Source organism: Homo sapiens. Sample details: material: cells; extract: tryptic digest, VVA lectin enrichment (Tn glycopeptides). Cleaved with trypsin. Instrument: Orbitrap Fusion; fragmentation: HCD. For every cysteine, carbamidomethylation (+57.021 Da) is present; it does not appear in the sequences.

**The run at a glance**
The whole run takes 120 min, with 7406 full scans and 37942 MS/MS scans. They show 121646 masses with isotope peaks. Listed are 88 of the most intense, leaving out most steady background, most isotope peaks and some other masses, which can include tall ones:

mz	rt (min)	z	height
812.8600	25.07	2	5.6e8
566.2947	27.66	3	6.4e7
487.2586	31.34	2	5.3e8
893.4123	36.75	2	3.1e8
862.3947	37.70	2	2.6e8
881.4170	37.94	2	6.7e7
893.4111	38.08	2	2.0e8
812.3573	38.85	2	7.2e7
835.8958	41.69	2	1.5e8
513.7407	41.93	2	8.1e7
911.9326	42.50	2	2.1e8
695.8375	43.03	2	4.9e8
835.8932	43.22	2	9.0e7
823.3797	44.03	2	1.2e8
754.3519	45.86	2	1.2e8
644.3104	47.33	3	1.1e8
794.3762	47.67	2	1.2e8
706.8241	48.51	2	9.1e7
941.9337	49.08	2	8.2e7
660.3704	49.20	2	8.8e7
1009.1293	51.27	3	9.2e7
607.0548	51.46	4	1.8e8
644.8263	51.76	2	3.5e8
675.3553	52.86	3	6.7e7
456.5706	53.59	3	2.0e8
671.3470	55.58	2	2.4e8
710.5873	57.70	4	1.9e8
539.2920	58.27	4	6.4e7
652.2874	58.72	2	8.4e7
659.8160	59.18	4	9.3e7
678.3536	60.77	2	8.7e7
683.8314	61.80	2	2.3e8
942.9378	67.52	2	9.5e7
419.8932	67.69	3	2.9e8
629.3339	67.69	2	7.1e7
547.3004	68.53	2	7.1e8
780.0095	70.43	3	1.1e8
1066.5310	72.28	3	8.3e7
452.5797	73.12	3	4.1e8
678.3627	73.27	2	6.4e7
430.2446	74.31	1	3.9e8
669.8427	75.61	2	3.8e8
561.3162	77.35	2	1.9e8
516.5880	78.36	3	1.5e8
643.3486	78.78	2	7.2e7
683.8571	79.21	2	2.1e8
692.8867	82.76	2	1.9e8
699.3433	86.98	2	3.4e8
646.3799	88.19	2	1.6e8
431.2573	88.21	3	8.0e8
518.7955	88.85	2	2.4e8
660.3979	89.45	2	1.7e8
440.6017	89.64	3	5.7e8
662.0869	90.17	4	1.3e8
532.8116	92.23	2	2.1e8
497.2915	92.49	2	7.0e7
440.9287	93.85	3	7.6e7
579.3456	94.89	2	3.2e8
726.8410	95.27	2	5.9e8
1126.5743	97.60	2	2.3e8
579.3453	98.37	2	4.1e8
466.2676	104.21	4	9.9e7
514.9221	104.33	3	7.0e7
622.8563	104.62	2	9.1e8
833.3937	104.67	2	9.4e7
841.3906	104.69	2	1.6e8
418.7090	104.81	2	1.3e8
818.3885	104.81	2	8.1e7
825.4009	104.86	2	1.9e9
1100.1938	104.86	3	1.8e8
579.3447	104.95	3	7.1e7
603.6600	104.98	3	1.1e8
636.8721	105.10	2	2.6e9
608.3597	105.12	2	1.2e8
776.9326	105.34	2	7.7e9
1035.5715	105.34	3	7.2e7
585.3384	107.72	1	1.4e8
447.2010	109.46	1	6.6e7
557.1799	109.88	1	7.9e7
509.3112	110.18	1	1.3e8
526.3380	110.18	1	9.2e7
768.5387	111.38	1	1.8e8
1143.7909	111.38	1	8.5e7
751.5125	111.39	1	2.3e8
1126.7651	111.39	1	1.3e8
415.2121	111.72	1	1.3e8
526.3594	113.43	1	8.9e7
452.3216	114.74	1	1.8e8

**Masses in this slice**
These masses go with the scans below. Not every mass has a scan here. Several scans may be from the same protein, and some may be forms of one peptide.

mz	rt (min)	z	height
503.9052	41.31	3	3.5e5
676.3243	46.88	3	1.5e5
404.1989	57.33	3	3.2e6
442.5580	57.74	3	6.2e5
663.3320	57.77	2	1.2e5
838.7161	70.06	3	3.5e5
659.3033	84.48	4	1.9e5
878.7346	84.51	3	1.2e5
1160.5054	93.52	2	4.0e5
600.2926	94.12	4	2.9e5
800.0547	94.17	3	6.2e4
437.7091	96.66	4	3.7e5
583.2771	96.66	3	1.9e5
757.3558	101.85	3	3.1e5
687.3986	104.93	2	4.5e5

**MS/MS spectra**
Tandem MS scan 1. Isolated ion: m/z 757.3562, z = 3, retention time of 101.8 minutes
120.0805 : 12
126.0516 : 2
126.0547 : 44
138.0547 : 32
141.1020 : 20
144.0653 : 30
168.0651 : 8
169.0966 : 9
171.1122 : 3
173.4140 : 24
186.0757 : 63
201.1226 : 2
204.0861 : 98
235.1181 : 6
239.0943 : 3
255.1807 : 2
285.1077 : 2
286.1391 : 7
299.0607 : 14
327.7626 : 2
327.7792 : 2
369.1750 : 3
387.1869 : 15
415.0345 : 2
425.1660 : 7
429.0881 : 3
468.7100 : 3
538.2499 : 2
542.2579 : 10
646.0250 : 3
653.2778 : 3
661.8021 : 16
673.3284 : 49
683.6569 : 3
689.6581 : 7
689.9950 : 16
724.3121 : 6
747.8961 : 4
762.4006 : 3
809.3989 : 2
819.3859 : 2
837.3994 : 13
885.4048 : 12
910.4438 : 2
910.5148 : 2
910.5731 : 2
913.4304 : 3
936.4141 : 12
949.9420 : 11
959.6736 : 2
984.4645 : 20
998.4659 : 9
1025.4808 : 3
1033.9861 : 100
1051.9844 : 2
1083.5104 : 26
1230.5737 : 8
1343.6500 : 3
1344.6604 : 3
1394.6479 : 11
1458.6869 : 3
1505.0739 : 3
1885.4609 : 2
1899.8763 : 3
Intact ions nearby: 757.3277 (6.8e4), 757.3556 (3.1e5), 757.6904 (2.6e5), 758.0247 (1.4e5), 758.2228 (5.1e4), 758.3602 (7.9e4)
Fragment assignments:
  673.3284 y5+
  885.4048 y7+ +PD
  1083.5104 y9+ +PT
  542.2579 y9++
  1230.5737 y10+ +F
  1343.6500 y11+ +L
  1458.6869 y12+ +D
  949.9420 y16++
  998.4659 y17++ +P
  169.0966 b2+ +AP
  724.3121 b7+
  837.3994 b8+ +L
  984.4645 b9+ +F
  1394.6479 b13+
  819.3859 b8-H2O+
  141.1020 a2+
  809.3989 a8+
  138.0547 oxonium HexNAc fragment
  144.0653 oxonium HexNAc fragment
  168.0651 oxonium HexNAc-2H2O
  186.0757 oxonium HexNAc-H2O
  204.0861 oxonium HexNAc
  689.6581 Y0+++
  1033.9861 Y0++
  235.1181 internal PH
  425.1660 internal PPDD
  538.2499 internal PPDDL
  653.2778 internal PPDDLD
  120.0805 Imm-F
  1344.6604 y11+ iso1
What it could be:
* APPDDLDLFPT[Glycan:O-HexNAc1]PDPHYEK | fairly confident
Source protein: Heparan-sulfate 6-O-sulfotransferase 1 (HS6ST1, O60243)

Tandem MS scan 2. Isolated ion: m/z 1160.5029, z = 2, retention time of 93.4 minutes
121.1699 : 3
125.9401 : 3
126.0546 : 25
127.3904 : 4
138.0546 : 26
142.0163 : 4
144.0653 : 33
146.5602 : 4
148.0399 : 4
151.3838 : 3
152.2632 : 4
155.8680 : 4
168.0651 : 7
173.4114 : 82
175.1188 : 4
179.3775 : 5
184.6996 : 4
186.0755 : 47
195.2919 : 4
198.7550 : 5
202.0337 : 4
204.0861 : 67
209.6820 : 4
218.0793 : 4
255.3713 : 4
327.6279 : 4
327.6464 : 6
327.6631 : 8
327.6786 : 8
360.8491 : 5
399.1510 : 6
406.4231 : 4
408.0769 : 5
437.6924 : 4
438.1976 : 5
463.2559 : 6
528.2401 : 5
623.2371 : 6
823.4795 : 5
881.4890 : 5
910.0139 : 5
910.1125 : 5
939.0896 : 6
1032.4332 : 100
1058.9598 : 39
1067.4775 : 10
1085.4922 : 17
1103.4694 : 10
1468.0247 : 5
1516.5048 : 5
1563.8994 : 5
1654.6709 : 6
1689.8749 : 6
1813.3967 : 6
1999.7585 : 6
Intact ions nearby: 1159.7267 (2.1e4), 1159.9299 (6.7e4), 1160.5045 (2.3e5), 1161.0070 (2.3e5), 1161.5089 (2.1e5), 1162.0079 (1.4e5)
Fragment assignments: -
What it could be: not identified

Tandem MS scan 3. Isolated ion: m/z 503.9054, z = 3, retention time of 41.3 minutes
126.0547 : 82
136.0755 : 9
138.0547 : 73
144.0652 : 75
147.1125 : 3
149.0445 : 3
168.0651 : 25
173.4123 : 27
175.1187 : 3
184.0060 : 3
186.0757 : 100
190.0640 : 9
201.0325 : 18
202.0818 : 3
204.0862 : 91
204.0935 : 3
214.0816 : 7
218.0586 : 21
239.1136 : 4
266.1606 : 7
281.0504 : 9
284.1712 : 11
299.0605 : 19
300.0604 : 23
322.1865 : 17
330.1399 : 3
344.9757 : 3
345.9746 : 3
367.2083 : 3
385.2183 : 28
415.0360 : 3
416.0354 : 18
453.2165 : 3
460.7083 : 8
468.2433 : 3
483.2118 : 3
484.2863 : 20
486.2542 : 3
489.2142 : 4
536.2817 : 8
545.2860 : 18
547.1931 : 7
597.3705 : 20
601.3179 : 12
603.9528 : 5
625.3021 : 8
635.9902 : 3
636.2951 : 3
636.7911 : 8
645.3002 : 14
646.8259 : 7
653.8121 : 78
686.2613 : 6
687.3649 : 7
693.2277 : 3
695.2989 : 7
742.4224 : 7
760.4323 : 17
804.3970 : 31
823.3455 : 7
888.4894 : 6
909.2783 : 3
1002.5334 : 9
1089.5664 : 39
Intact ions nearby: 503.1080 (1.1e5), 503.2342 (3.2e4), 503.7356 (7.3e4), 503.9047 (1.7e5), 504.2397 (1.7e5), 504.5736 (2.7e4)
Fragment assignments:
  147.1125 y1+ +K
  284.1712 y2+ +H
  385.2183 y3+ +T
  484.2863 y4+ +V
  597.3705 y5+ +L
  760.4323 y6+ +Y
  888.4894 y7+ +Q
  1002.5334 y8+ +N
  1089.5664 y9+ +S
  545.2860 y9++
  625.3021 y10++ +C
  218.0586 b2+ +GC
  547.1931 b5+ +SNQ
  823.3455 b7+ +YL
  266.1606 y2-H2O+
  367.2083 y3-H2O+
  742.4224 y6-H2O+
  536.2817 y9-H2O++
  693.2277 b6-NH3+
  190.0640 a2+
  138.0547 oxonium HexNAc fragment
  144.0652 oxonium HexNAc fragment
  168.0651 oxonium HexNAc-2H2O
  186.0757 oxonium HexNAc-H2O
  204.0862 oxonium HexNAc
  653.8121 Y0++
  202.0818 internal SN
  239.1136 internal TH
  330.1399 internal SNQ
  136.0755 Imm-Y
What it could be:
* GCSNQYLVTHK with O-linked sugar of composition HexNAc1 (+203.079 Da); the site is not settled | fairly confident
Source protein: Beta-1,3-galactosyltransferase 6 (B3GALT6, Q96L58)

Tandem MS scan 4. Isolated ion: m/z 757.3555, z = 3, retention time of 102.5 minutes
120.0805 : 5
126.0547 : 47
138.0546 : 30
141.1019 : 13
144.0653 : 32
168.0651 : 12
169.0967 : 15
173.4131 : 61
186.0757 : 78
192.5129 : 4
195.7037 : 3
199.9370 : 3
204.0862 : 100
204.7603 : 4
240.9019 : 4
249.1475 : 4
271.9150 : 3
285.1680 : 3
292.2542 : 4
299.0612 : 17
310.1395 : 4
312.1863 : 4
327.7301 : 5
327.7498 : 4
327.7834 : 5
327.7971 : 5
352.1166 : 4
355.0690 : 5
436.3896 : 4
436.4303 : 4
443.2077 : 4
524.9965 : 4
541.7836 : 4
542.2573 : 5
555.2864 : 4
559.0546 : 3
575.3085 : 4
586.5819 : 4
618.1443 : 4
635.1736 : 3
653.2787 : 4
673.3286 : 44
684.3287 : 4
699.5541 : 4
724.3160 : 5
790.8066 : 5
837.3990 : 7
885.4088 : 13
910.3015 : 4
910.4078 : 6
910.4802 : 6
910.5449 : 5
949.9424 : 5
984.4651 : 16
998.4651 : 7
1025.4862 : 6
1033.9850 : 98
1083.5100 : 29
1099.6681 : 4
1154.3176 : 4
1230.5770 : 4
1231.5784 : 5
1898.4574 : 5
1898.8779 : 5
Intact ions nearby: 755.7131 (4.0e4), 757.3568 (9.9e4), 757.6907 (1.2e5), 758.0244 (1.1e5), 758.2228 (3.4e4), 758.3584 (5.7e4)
Fragment assignments:
  673.3286 y5+
  885.4088 y7+ +PD
  443.2077 y7++
  1083.5100 y9+ +PT
  542.2573 y9++
  1230.5770 y10+ +F
  1898.8779 y16+
  949.9424 y16++
  998.4651 y17++ +P
  169.0967 b2+ +AP
  724.3160 b7+
  837.3990 b8+ +L
  984.4651 b9+ +F
  141.1019 a2+
  138.0546 oxonium HexNAc fragment
  144.0653 oxonium HexNAc fragment
  168.0651 oxonium HexNAc-2H2O
  186.0757 oxonium HexNAc-H2O
  204.0862 oxonium HexNAc
  1033.9850 Y0++
  310.1395 internal PPD
  653.2787 internal PPDDLD
  120.0805 Imm-F
  1231.5784 y10+ iso1
What it could be:
* APPDDLDLFPT[Glycan:O-HexNAc1]PDPHYEK | fairly confident
Source protein: Heparan-sulfate 6-O-sulfotransferase 1 (HS6ST1, O60243)

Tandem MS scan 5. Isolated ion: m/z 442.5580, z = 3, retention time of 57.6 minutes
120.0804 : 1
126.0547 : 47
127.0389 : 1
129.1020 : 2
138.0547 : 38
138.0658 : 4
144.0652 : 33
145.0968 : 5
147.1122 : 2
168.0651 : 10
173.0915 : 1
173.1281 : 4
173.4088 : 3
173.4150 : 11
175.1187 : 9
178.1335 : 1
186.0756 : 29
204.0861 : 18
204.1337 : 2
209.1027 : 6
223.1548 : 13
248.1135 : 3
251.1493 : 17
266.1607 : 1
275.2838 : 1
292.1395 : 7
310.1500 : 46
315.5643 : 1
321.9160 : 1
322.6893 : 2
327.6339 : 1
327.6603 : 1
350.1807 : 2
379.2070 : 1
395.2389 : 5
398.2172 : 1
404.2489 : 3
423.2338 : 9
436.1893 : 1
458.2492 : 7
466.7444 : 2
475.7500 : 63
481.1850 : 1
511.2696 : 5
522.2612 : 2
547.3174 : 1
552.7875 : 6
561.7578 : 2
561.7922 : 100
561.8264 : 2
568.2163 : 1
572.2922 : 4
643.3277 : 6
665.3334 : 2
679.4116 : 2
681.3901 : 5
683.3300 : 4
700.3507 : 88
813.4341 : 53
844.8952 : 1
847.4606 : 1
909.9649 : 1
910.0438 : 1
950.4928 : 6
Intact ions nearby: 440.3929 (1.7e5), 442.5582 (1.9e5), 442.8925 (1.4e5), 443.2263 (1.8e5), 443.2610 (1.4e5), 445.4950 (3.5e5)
Fragment assignments:
  175.1187 y1+ +R
  458.2492 y3+ +PW
  572.2922 y4+ +N
  643.3277 y5+ +A
  700.3507 y6+ +G
  813.4341 y7+ +L
  950.4928 y8+ +H
  475.7500 y8++
  511.2696 y9++ +A
  173.0915 b2+ +TA
  310.1500 b3+ +H
  423.2338 b4+ +L
  665.3334 b7+ +GAN
  683.3300 y6-NH3+
  292.1395 b3-H2O+
  145.0968 a2+
  395.2389 a4+
  138.0547 oxonium HexNAc fragment
  144.0652 oxonium HexNAc fragment
  168.0651 oxonium HexNAc-2H2O
  186.0756 oxonium HexNAc-H2O
  204.0861 oxonium HexNAc
  561.7922 Y0++
  209.1027 internal AH
  223.1548 internal HL-CO
  251.1493 internal HL
  379.2070 internal AHLG
What it could be:
* T[Glycan:O-HexNAc1]AHLGANPWR | fairly confident
Source protein: Platelet glycoprotein Ib beta chain (GP1BB, P13224)

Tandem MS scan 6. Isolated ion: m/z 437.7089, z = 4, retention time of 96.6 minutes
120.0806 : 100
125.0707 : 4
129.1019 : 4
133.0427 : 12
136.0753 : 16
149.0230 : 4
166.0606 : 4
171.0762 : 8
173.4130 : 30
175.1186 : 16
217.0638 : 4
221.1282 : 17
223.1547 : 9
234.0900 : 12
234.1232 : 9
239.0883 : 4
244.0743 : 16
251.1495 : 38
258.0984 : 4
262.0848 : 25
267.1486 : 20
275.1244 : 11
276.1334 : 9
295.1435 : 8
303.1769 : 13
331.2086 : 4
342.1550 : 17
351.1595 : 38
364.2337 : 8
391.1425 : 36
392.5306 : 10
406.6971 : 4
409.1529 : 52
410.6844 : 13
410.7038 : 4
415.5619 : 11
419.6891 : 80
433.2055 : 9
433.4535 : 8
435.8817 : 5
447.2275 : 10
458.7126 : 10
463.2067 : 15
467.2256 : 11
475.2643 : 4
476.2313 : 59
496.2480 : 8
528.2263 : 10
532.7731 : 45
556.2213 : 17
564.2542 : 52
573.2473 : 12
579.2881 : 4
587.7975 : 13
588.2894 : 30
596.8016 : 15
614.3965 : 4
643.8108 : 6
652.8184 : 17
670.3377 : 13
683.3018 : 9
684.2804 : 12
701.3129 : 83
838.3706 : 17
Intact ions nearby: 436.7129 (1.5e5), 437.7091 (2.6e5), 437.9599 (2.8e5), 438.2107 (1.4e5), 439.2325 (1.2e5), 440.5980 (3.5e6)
Fragment assignments:
  175.1186 y1+ +R
  303.1769 y2+ +Q
  463.2067 y3+ +C
  564.2542 y4+ +T
  701.3129 y5+ +H
  351.1595 y5++
  838.3706 y6+ +H
  419.6891 y6++
  476.2313 y7++ +L
  532.7731 y8++ +I
  596.8016 y9++ +Q
  670.3377 y10++ +F
  447.2275 y10+++
  496.2480 y11+++ +F
  262.0848 b2+ +CT
  409.1529 b3+ +F
  556.2213 b4+ +F
  684.2804 b5+ +Q
  683.3018 y5-H2O+
  342.1550 y5-H2O++
  410.6844 y6-H2O++
  467.2256 y7-H2O++
  587.7975 y9-H2O++
  588.2894 y9-NH3++
  244.0743 b2-H2O+
  391.1425 b3-H2O+
  133.0427 a1+
  234.0900 a2+
  528.2263 a4+
  433.2055 precursor-H2O++++
  433.4535 precursor-NH3++++
  223.1547 internal LH-CO
  251.1495 internal LH
  267.1486 internal FF-CO
  275.1244 internal HH
  276.1334 internal FQ
  295.1435 internal FF
  364.2337 internal ILH
  120.0806 Imm-F
What it could be:
* CTFFQILHHTCQR | confident
Source protein: Syntaxin-binding protein 6 (STXBP6, Q8NFX7)

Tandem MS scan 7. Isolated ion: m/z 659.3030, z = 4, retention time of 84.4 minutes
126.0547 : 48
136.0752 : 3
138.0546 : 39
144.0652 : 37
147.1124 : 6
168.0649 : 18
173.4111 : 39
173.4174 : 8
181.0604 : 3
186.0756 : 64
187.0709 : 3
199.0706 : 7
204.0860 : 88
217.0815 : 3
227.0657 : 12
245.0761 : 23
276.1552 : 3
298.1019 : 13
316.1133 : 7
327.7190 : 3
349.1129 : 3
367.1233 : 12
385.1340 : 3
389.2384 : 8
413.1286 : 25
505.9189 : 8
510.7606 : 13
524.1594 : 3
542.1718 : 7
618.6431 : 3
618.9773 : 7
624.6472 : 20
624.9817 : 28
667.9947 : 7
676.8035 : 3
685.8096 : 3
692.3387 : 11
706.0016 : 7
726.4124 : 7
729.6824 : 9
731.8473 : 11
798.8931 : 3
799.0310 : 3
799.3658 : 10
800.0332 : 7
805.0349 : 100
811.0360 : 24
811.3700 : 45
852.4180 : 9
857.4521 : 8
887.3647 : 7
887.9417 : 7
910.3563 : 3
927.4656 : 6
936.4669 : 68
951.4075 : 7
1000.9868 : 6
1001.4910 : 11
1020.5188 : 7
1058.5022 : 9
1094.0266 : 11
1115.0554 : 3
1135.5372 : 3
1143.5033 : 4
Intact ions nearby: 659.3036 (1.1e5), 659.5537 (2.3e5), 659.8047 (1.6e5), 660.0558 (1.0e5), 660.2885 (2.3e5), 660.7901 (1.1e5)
Fragment assignments:
  147.1124 y1+ +K
  276.1552 y2+ +E
  389.2384 y3+ +I
  726.4124 y6+ +SHI
  857.4521 y7+ +M
  1020.5188 y8+ +Y
  510.7606 y8++
  1135.5372 y9+ +D
  731.8473 y12++ +PTE
  887.9417 y15++ +GRV
  936.4669 y16++ +P
  624.6472 y16+++
  1000.9868 y17++ +E
  1058.5022 y18++ +D
  706.0016 y18+++
  1094.0266 y19++ +A
  729.6824 y19+++
  245.0761 b2+ +ED
  316.1133 b3+ +A
  927.4656 y16-H2O++
  227.0657 b2-H2O+
  298.1019 b3-H2O+
  413.1286 b4-H2O+
  542.1718 b5-H2O+
  951.4075 b9-H2O+
  217.0815 a2+
  138.0546 oxonium HexNAc fragment
  144.0652 oxonium HexNAc fragment
  168.0649 oxonium HexNAc-2H2O
  186.0756 oxonium HexNAc-H2O
  204.0860 oxonium HexNAc
  811.0360 Y0+++
  187.0709 internal DA
  136.0752 Imm-Y
  624.9817 y16+++ iso1
  811.3700 Y0+++ iso1
  1001.4910 y17++ iso1
What it could be:
* EDADEPGRVPTEDYMSHIIEK and O-linked sugar of composition HexNAc1 (+203.079 Da), position not fixed by the fragments | fairly confident
Source protein: Heparan-sulfate 6-O-sulfotransferase 1 (HS6ST1, O60243)

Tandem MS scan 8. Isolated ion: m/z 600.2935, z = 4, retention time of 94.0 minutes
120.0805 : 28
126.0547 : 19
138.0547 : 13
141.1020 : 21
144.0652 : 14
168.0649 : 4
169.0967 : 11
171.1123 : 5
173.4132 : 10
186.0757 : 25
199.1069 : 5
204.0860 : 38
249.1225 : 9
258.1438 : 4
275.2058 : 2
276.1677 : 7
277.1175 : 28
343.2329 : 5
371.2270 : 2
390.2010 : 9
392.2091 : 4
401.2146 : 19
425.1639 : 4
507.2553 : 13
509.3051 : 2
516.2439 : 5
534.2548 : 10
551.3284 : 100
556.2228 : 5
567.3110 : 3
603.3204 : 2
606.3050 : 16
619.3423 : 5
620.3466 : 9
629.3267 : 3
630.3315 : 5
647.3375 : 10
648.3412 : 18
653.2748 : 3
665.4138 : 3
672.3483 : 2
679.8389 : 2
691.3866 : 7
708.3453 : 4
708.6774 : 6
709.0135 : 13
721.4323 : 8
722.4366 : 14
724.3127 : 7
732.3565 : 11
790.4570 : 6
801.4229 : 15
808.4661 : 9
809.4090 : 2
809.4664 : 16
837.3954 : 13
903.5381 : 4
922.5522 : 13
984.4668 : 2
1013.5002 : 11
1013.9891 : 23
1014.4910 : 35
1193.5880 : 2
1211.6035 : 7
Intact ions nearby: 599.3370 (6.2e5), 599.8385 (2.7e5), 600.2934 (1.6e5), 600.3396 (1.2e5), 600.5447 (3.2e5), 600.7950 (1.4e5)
Fragment assignments:
  275.2058 y2+ +KK
  567.3110 y4+ +YE
  801.4229 y6+ +PH
  401.2146 y6++
  1013.5002 y8+ +PD
  507.2553 y8++
  1211.6035 y10+ +PT
  606.3050 y10++
  679.8389 y11++ +F
  1013.9891 y17++
  708.6774 y18+++ +P
  169.0967 b2+ +AP
  724.3127 b7+
  837.3954 b8+ +L
  984.4668 b9+ +F
  392.2091 y6-H2O++
  1193.5880 y10-H2O+
  141.1020 a2+
  138.0547 oxonium HexNAc fragment
  144.0652 oxonium HexNAc fragment
  168.0649 oxonium HexNAc-2H2O
  186.0757 oxonium HexNAc-H2O
  204.0860 oxonium HexNAc
  732.3565 Y0+++
  171.1123 internal PT-CO
  199.1069 internal PT
  258.1438 internal EK
  425.1639 internal PPDD
  556.2228 internal PDDLD
  653.2748 internal PPDDLD
  120.0805 Imm-F
  709.0135 y18+++ iso1
  1014.4910 y17++ iso1
What it could be:
* APPDDLDLFPT[Glycan:O-HexNAc1]PDPHYEKK | fairly confident
Source protein: Heparan-sulfate 6-O-sulfotransferase 1 (HS6ST1, O60243)

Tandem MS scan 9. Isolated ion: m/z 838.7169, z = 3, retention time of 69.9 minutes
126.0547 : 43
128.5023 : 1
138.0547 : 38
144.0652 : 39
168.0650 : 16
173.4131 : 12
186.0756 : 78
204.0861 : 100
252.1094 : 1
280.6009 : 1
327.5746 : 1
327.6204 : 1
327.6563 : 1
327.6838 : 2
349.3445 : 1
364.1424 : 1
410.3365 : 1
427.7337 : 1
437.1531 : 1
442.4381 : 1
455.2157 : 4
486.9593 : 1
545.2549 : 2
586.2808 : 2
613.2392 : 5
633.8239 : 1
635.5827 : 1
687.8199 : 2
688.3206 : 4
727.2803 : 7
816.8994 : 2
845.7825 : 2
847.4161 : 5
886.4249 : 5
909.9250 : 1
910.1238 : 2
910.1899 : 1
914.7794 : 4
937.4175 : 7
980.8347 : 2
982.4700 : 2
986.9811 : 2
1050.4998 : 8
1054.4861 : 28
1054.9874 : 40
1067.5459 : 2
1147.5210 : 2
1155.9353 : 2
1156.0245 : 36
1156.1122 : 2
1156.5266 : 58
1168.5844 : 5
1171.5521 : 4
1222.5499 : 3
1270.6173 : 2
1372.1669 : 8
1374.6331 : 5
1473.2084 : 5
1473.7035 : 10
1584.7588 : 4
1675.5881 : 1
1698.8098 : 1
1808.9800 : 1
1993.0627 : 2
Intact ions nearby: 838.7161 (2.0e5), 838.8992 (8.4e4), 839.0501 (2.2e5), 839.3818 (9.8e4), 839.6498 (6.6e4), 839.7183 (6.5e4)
Fragment assignments: -
What it could be: unidentified

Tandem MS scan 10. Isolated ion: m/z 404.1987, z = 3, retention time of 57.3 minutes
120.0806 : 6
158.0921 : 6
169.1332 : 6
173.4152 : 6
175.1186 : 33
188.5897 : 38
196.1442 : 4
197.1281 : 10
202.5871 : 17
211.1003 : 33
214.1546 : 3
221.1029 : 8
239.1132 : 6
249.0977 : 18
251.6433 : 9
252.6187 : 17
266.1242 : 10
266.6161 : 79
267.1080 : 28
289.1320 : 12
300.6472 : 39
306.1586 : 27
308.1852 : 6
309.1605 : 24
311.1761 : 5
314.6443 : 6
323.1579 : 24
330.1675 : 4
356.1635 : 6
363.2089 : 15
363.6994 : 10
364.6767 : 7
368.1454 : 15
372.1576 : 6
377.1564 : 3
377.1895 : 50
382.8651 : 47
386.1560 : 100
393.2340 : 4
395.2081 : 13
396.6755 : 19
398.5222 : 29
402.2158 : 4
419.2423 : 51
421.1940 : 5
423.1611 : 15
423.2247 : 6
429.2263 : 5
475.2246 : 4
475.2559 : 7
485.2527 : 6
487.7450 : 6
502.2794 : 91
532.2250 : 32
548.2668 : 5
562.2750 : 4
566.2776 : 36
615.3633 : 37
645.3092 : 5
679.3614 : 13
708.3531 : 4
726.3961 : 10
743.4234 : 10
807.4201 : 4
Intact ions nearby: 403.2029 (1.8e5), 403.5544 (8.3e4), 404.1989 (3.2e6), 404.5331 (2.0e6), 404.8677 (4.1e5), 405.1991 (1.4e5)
Fragment assignments:
  175.1186 y1+ +R
  306.1586 y2+ +M
  419.2423 y3+ +L
  566.2776 y4+ +M[Oxidation]
  679.3614 y5+ +L
  807.4201 y6+ +Q
  267.1080 b2+ +HE
  202.5871 b3++ +H
  532.2250 b4+ +Q
  266.6161 b4++
  645.3092 b5+ +L
  323.1579 b5++
  396.6755 b6++ +M[Oxidation]
  158.0921 y1-NH3+
  289.1320 y2-NH3+
  402.2158 y3-NH3+
  502.2794 y4-CH4SO+
  548.2668 y4-H2O+
  615.3633 y5-CH4SO+
  743.4234 y6-CH4SO+
  249.0977 b2-H2O+
  386.1560 b3-H2O+
  314.6443 b5-NH3++
  239.1132 a2+
  382.8651 precursor-CH4SO+++
  398.5222 precursor-NH3+++
  266.1242 internal HQ
What it could be:
* HEHQLM[Oxidation]LMR | confident
Source protein: Paraspeckle component 1 (PSPC1, Q8WXF1)

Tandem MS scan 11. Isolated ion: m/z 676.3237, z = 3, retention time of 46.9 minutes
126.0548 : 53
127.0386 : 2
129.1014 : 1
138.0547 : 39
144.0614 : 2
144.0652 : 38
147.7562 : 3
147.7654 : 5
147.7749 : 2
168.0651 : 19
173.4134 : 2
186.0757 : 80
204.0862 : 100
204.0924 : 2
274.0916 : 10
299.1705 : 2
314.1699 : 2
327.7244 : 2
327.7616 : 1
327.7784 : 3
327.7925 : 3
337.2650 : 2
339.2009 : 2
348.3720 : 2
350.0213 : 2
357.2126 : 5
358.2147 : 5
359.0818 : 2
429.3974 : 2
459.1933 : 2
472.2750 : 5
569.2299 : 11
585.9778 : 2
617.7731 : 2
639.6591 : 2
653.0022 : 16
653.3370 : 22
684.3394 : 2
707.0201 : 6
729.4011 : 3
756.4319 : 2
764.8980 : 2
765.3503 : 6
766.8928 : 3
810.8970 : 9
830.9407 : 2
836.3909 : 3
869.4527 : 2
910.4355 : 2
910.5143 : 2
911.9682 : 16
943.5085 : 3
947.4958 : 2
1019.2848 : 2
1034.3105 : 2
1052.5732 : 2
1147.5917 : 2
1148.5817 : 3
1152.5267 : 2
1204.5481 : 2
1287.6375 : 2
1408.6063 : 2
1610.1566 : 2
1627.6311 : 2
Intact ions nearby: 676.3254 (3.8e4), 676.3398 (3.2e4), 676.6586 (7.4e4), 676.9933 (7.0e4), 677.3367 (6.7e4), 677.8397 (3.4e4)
Fragment assignments: -
What it could be: unidentified

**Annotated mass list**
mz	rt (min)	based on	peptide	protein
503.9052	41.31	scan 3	GCSNQYLVTHK + O-linked sugar of composition HexNAc1 (+203.079 Da) (site open)	B3GALT6
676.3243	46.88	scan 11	not assigned	-
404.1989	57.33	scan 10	HEHQLM[Oxidation]LMR	PSPC1
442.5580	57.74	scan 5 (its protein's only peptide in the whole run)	T[Glycan:O-HexNAc1]AHLGANPWR	GP1BB (rests on one peptide)
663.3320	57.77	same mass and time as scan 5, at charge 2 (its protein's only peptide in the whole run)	T[Glycan:O-HexNAc1]AHLGANPWR	GP1BB (rests on one peptide)
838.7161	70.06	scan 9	not assigned	-
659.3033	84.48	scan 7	EDADEPGRVPTEDYMSHIIEK + O-linked sugar of composition HexNAc1 (+203.079 Da) (site open)	HS6ST1
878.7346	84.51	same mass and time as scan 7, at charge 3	EDADEPGRVPTEDYMSHIIEK + O-linked sugar of composition HexNAc1 (+203.079 Da) (site open)	HS6ST1
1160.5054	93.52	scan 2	not assigned	-
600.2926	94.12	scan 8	APPDDLDLFPT[Glycan:O-HexNAc1]PDPHYEKK	HS6ST1
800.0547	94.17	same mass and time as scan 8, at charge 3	APPDDLDLFPT[Glycan:O-HexNAc1]PDPHYEKK	HS6ST1
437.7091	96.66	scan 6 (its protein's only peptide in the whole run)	CTFFQILHHTCQR	STXBP6 (rests on one peptide)
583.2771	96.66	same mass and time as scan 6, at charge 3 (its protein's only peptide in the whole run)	CTFFQILHHTCQR	STXBP6 (rests on one peptide)
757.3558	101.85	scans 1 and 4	APPDDLDLFPT[Glycan:O-HexNAc1]PDPHYEK	HS6ST1
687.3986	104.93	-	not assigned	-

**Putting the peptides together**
- Scans 1, 4, 7 and 8: 3 peptides of Heparan-sulfate 6-O-sulfotransferase 1 (HS6ST1, O60243). These scans cover residues 49-67 and 390-410 of its 411 residues.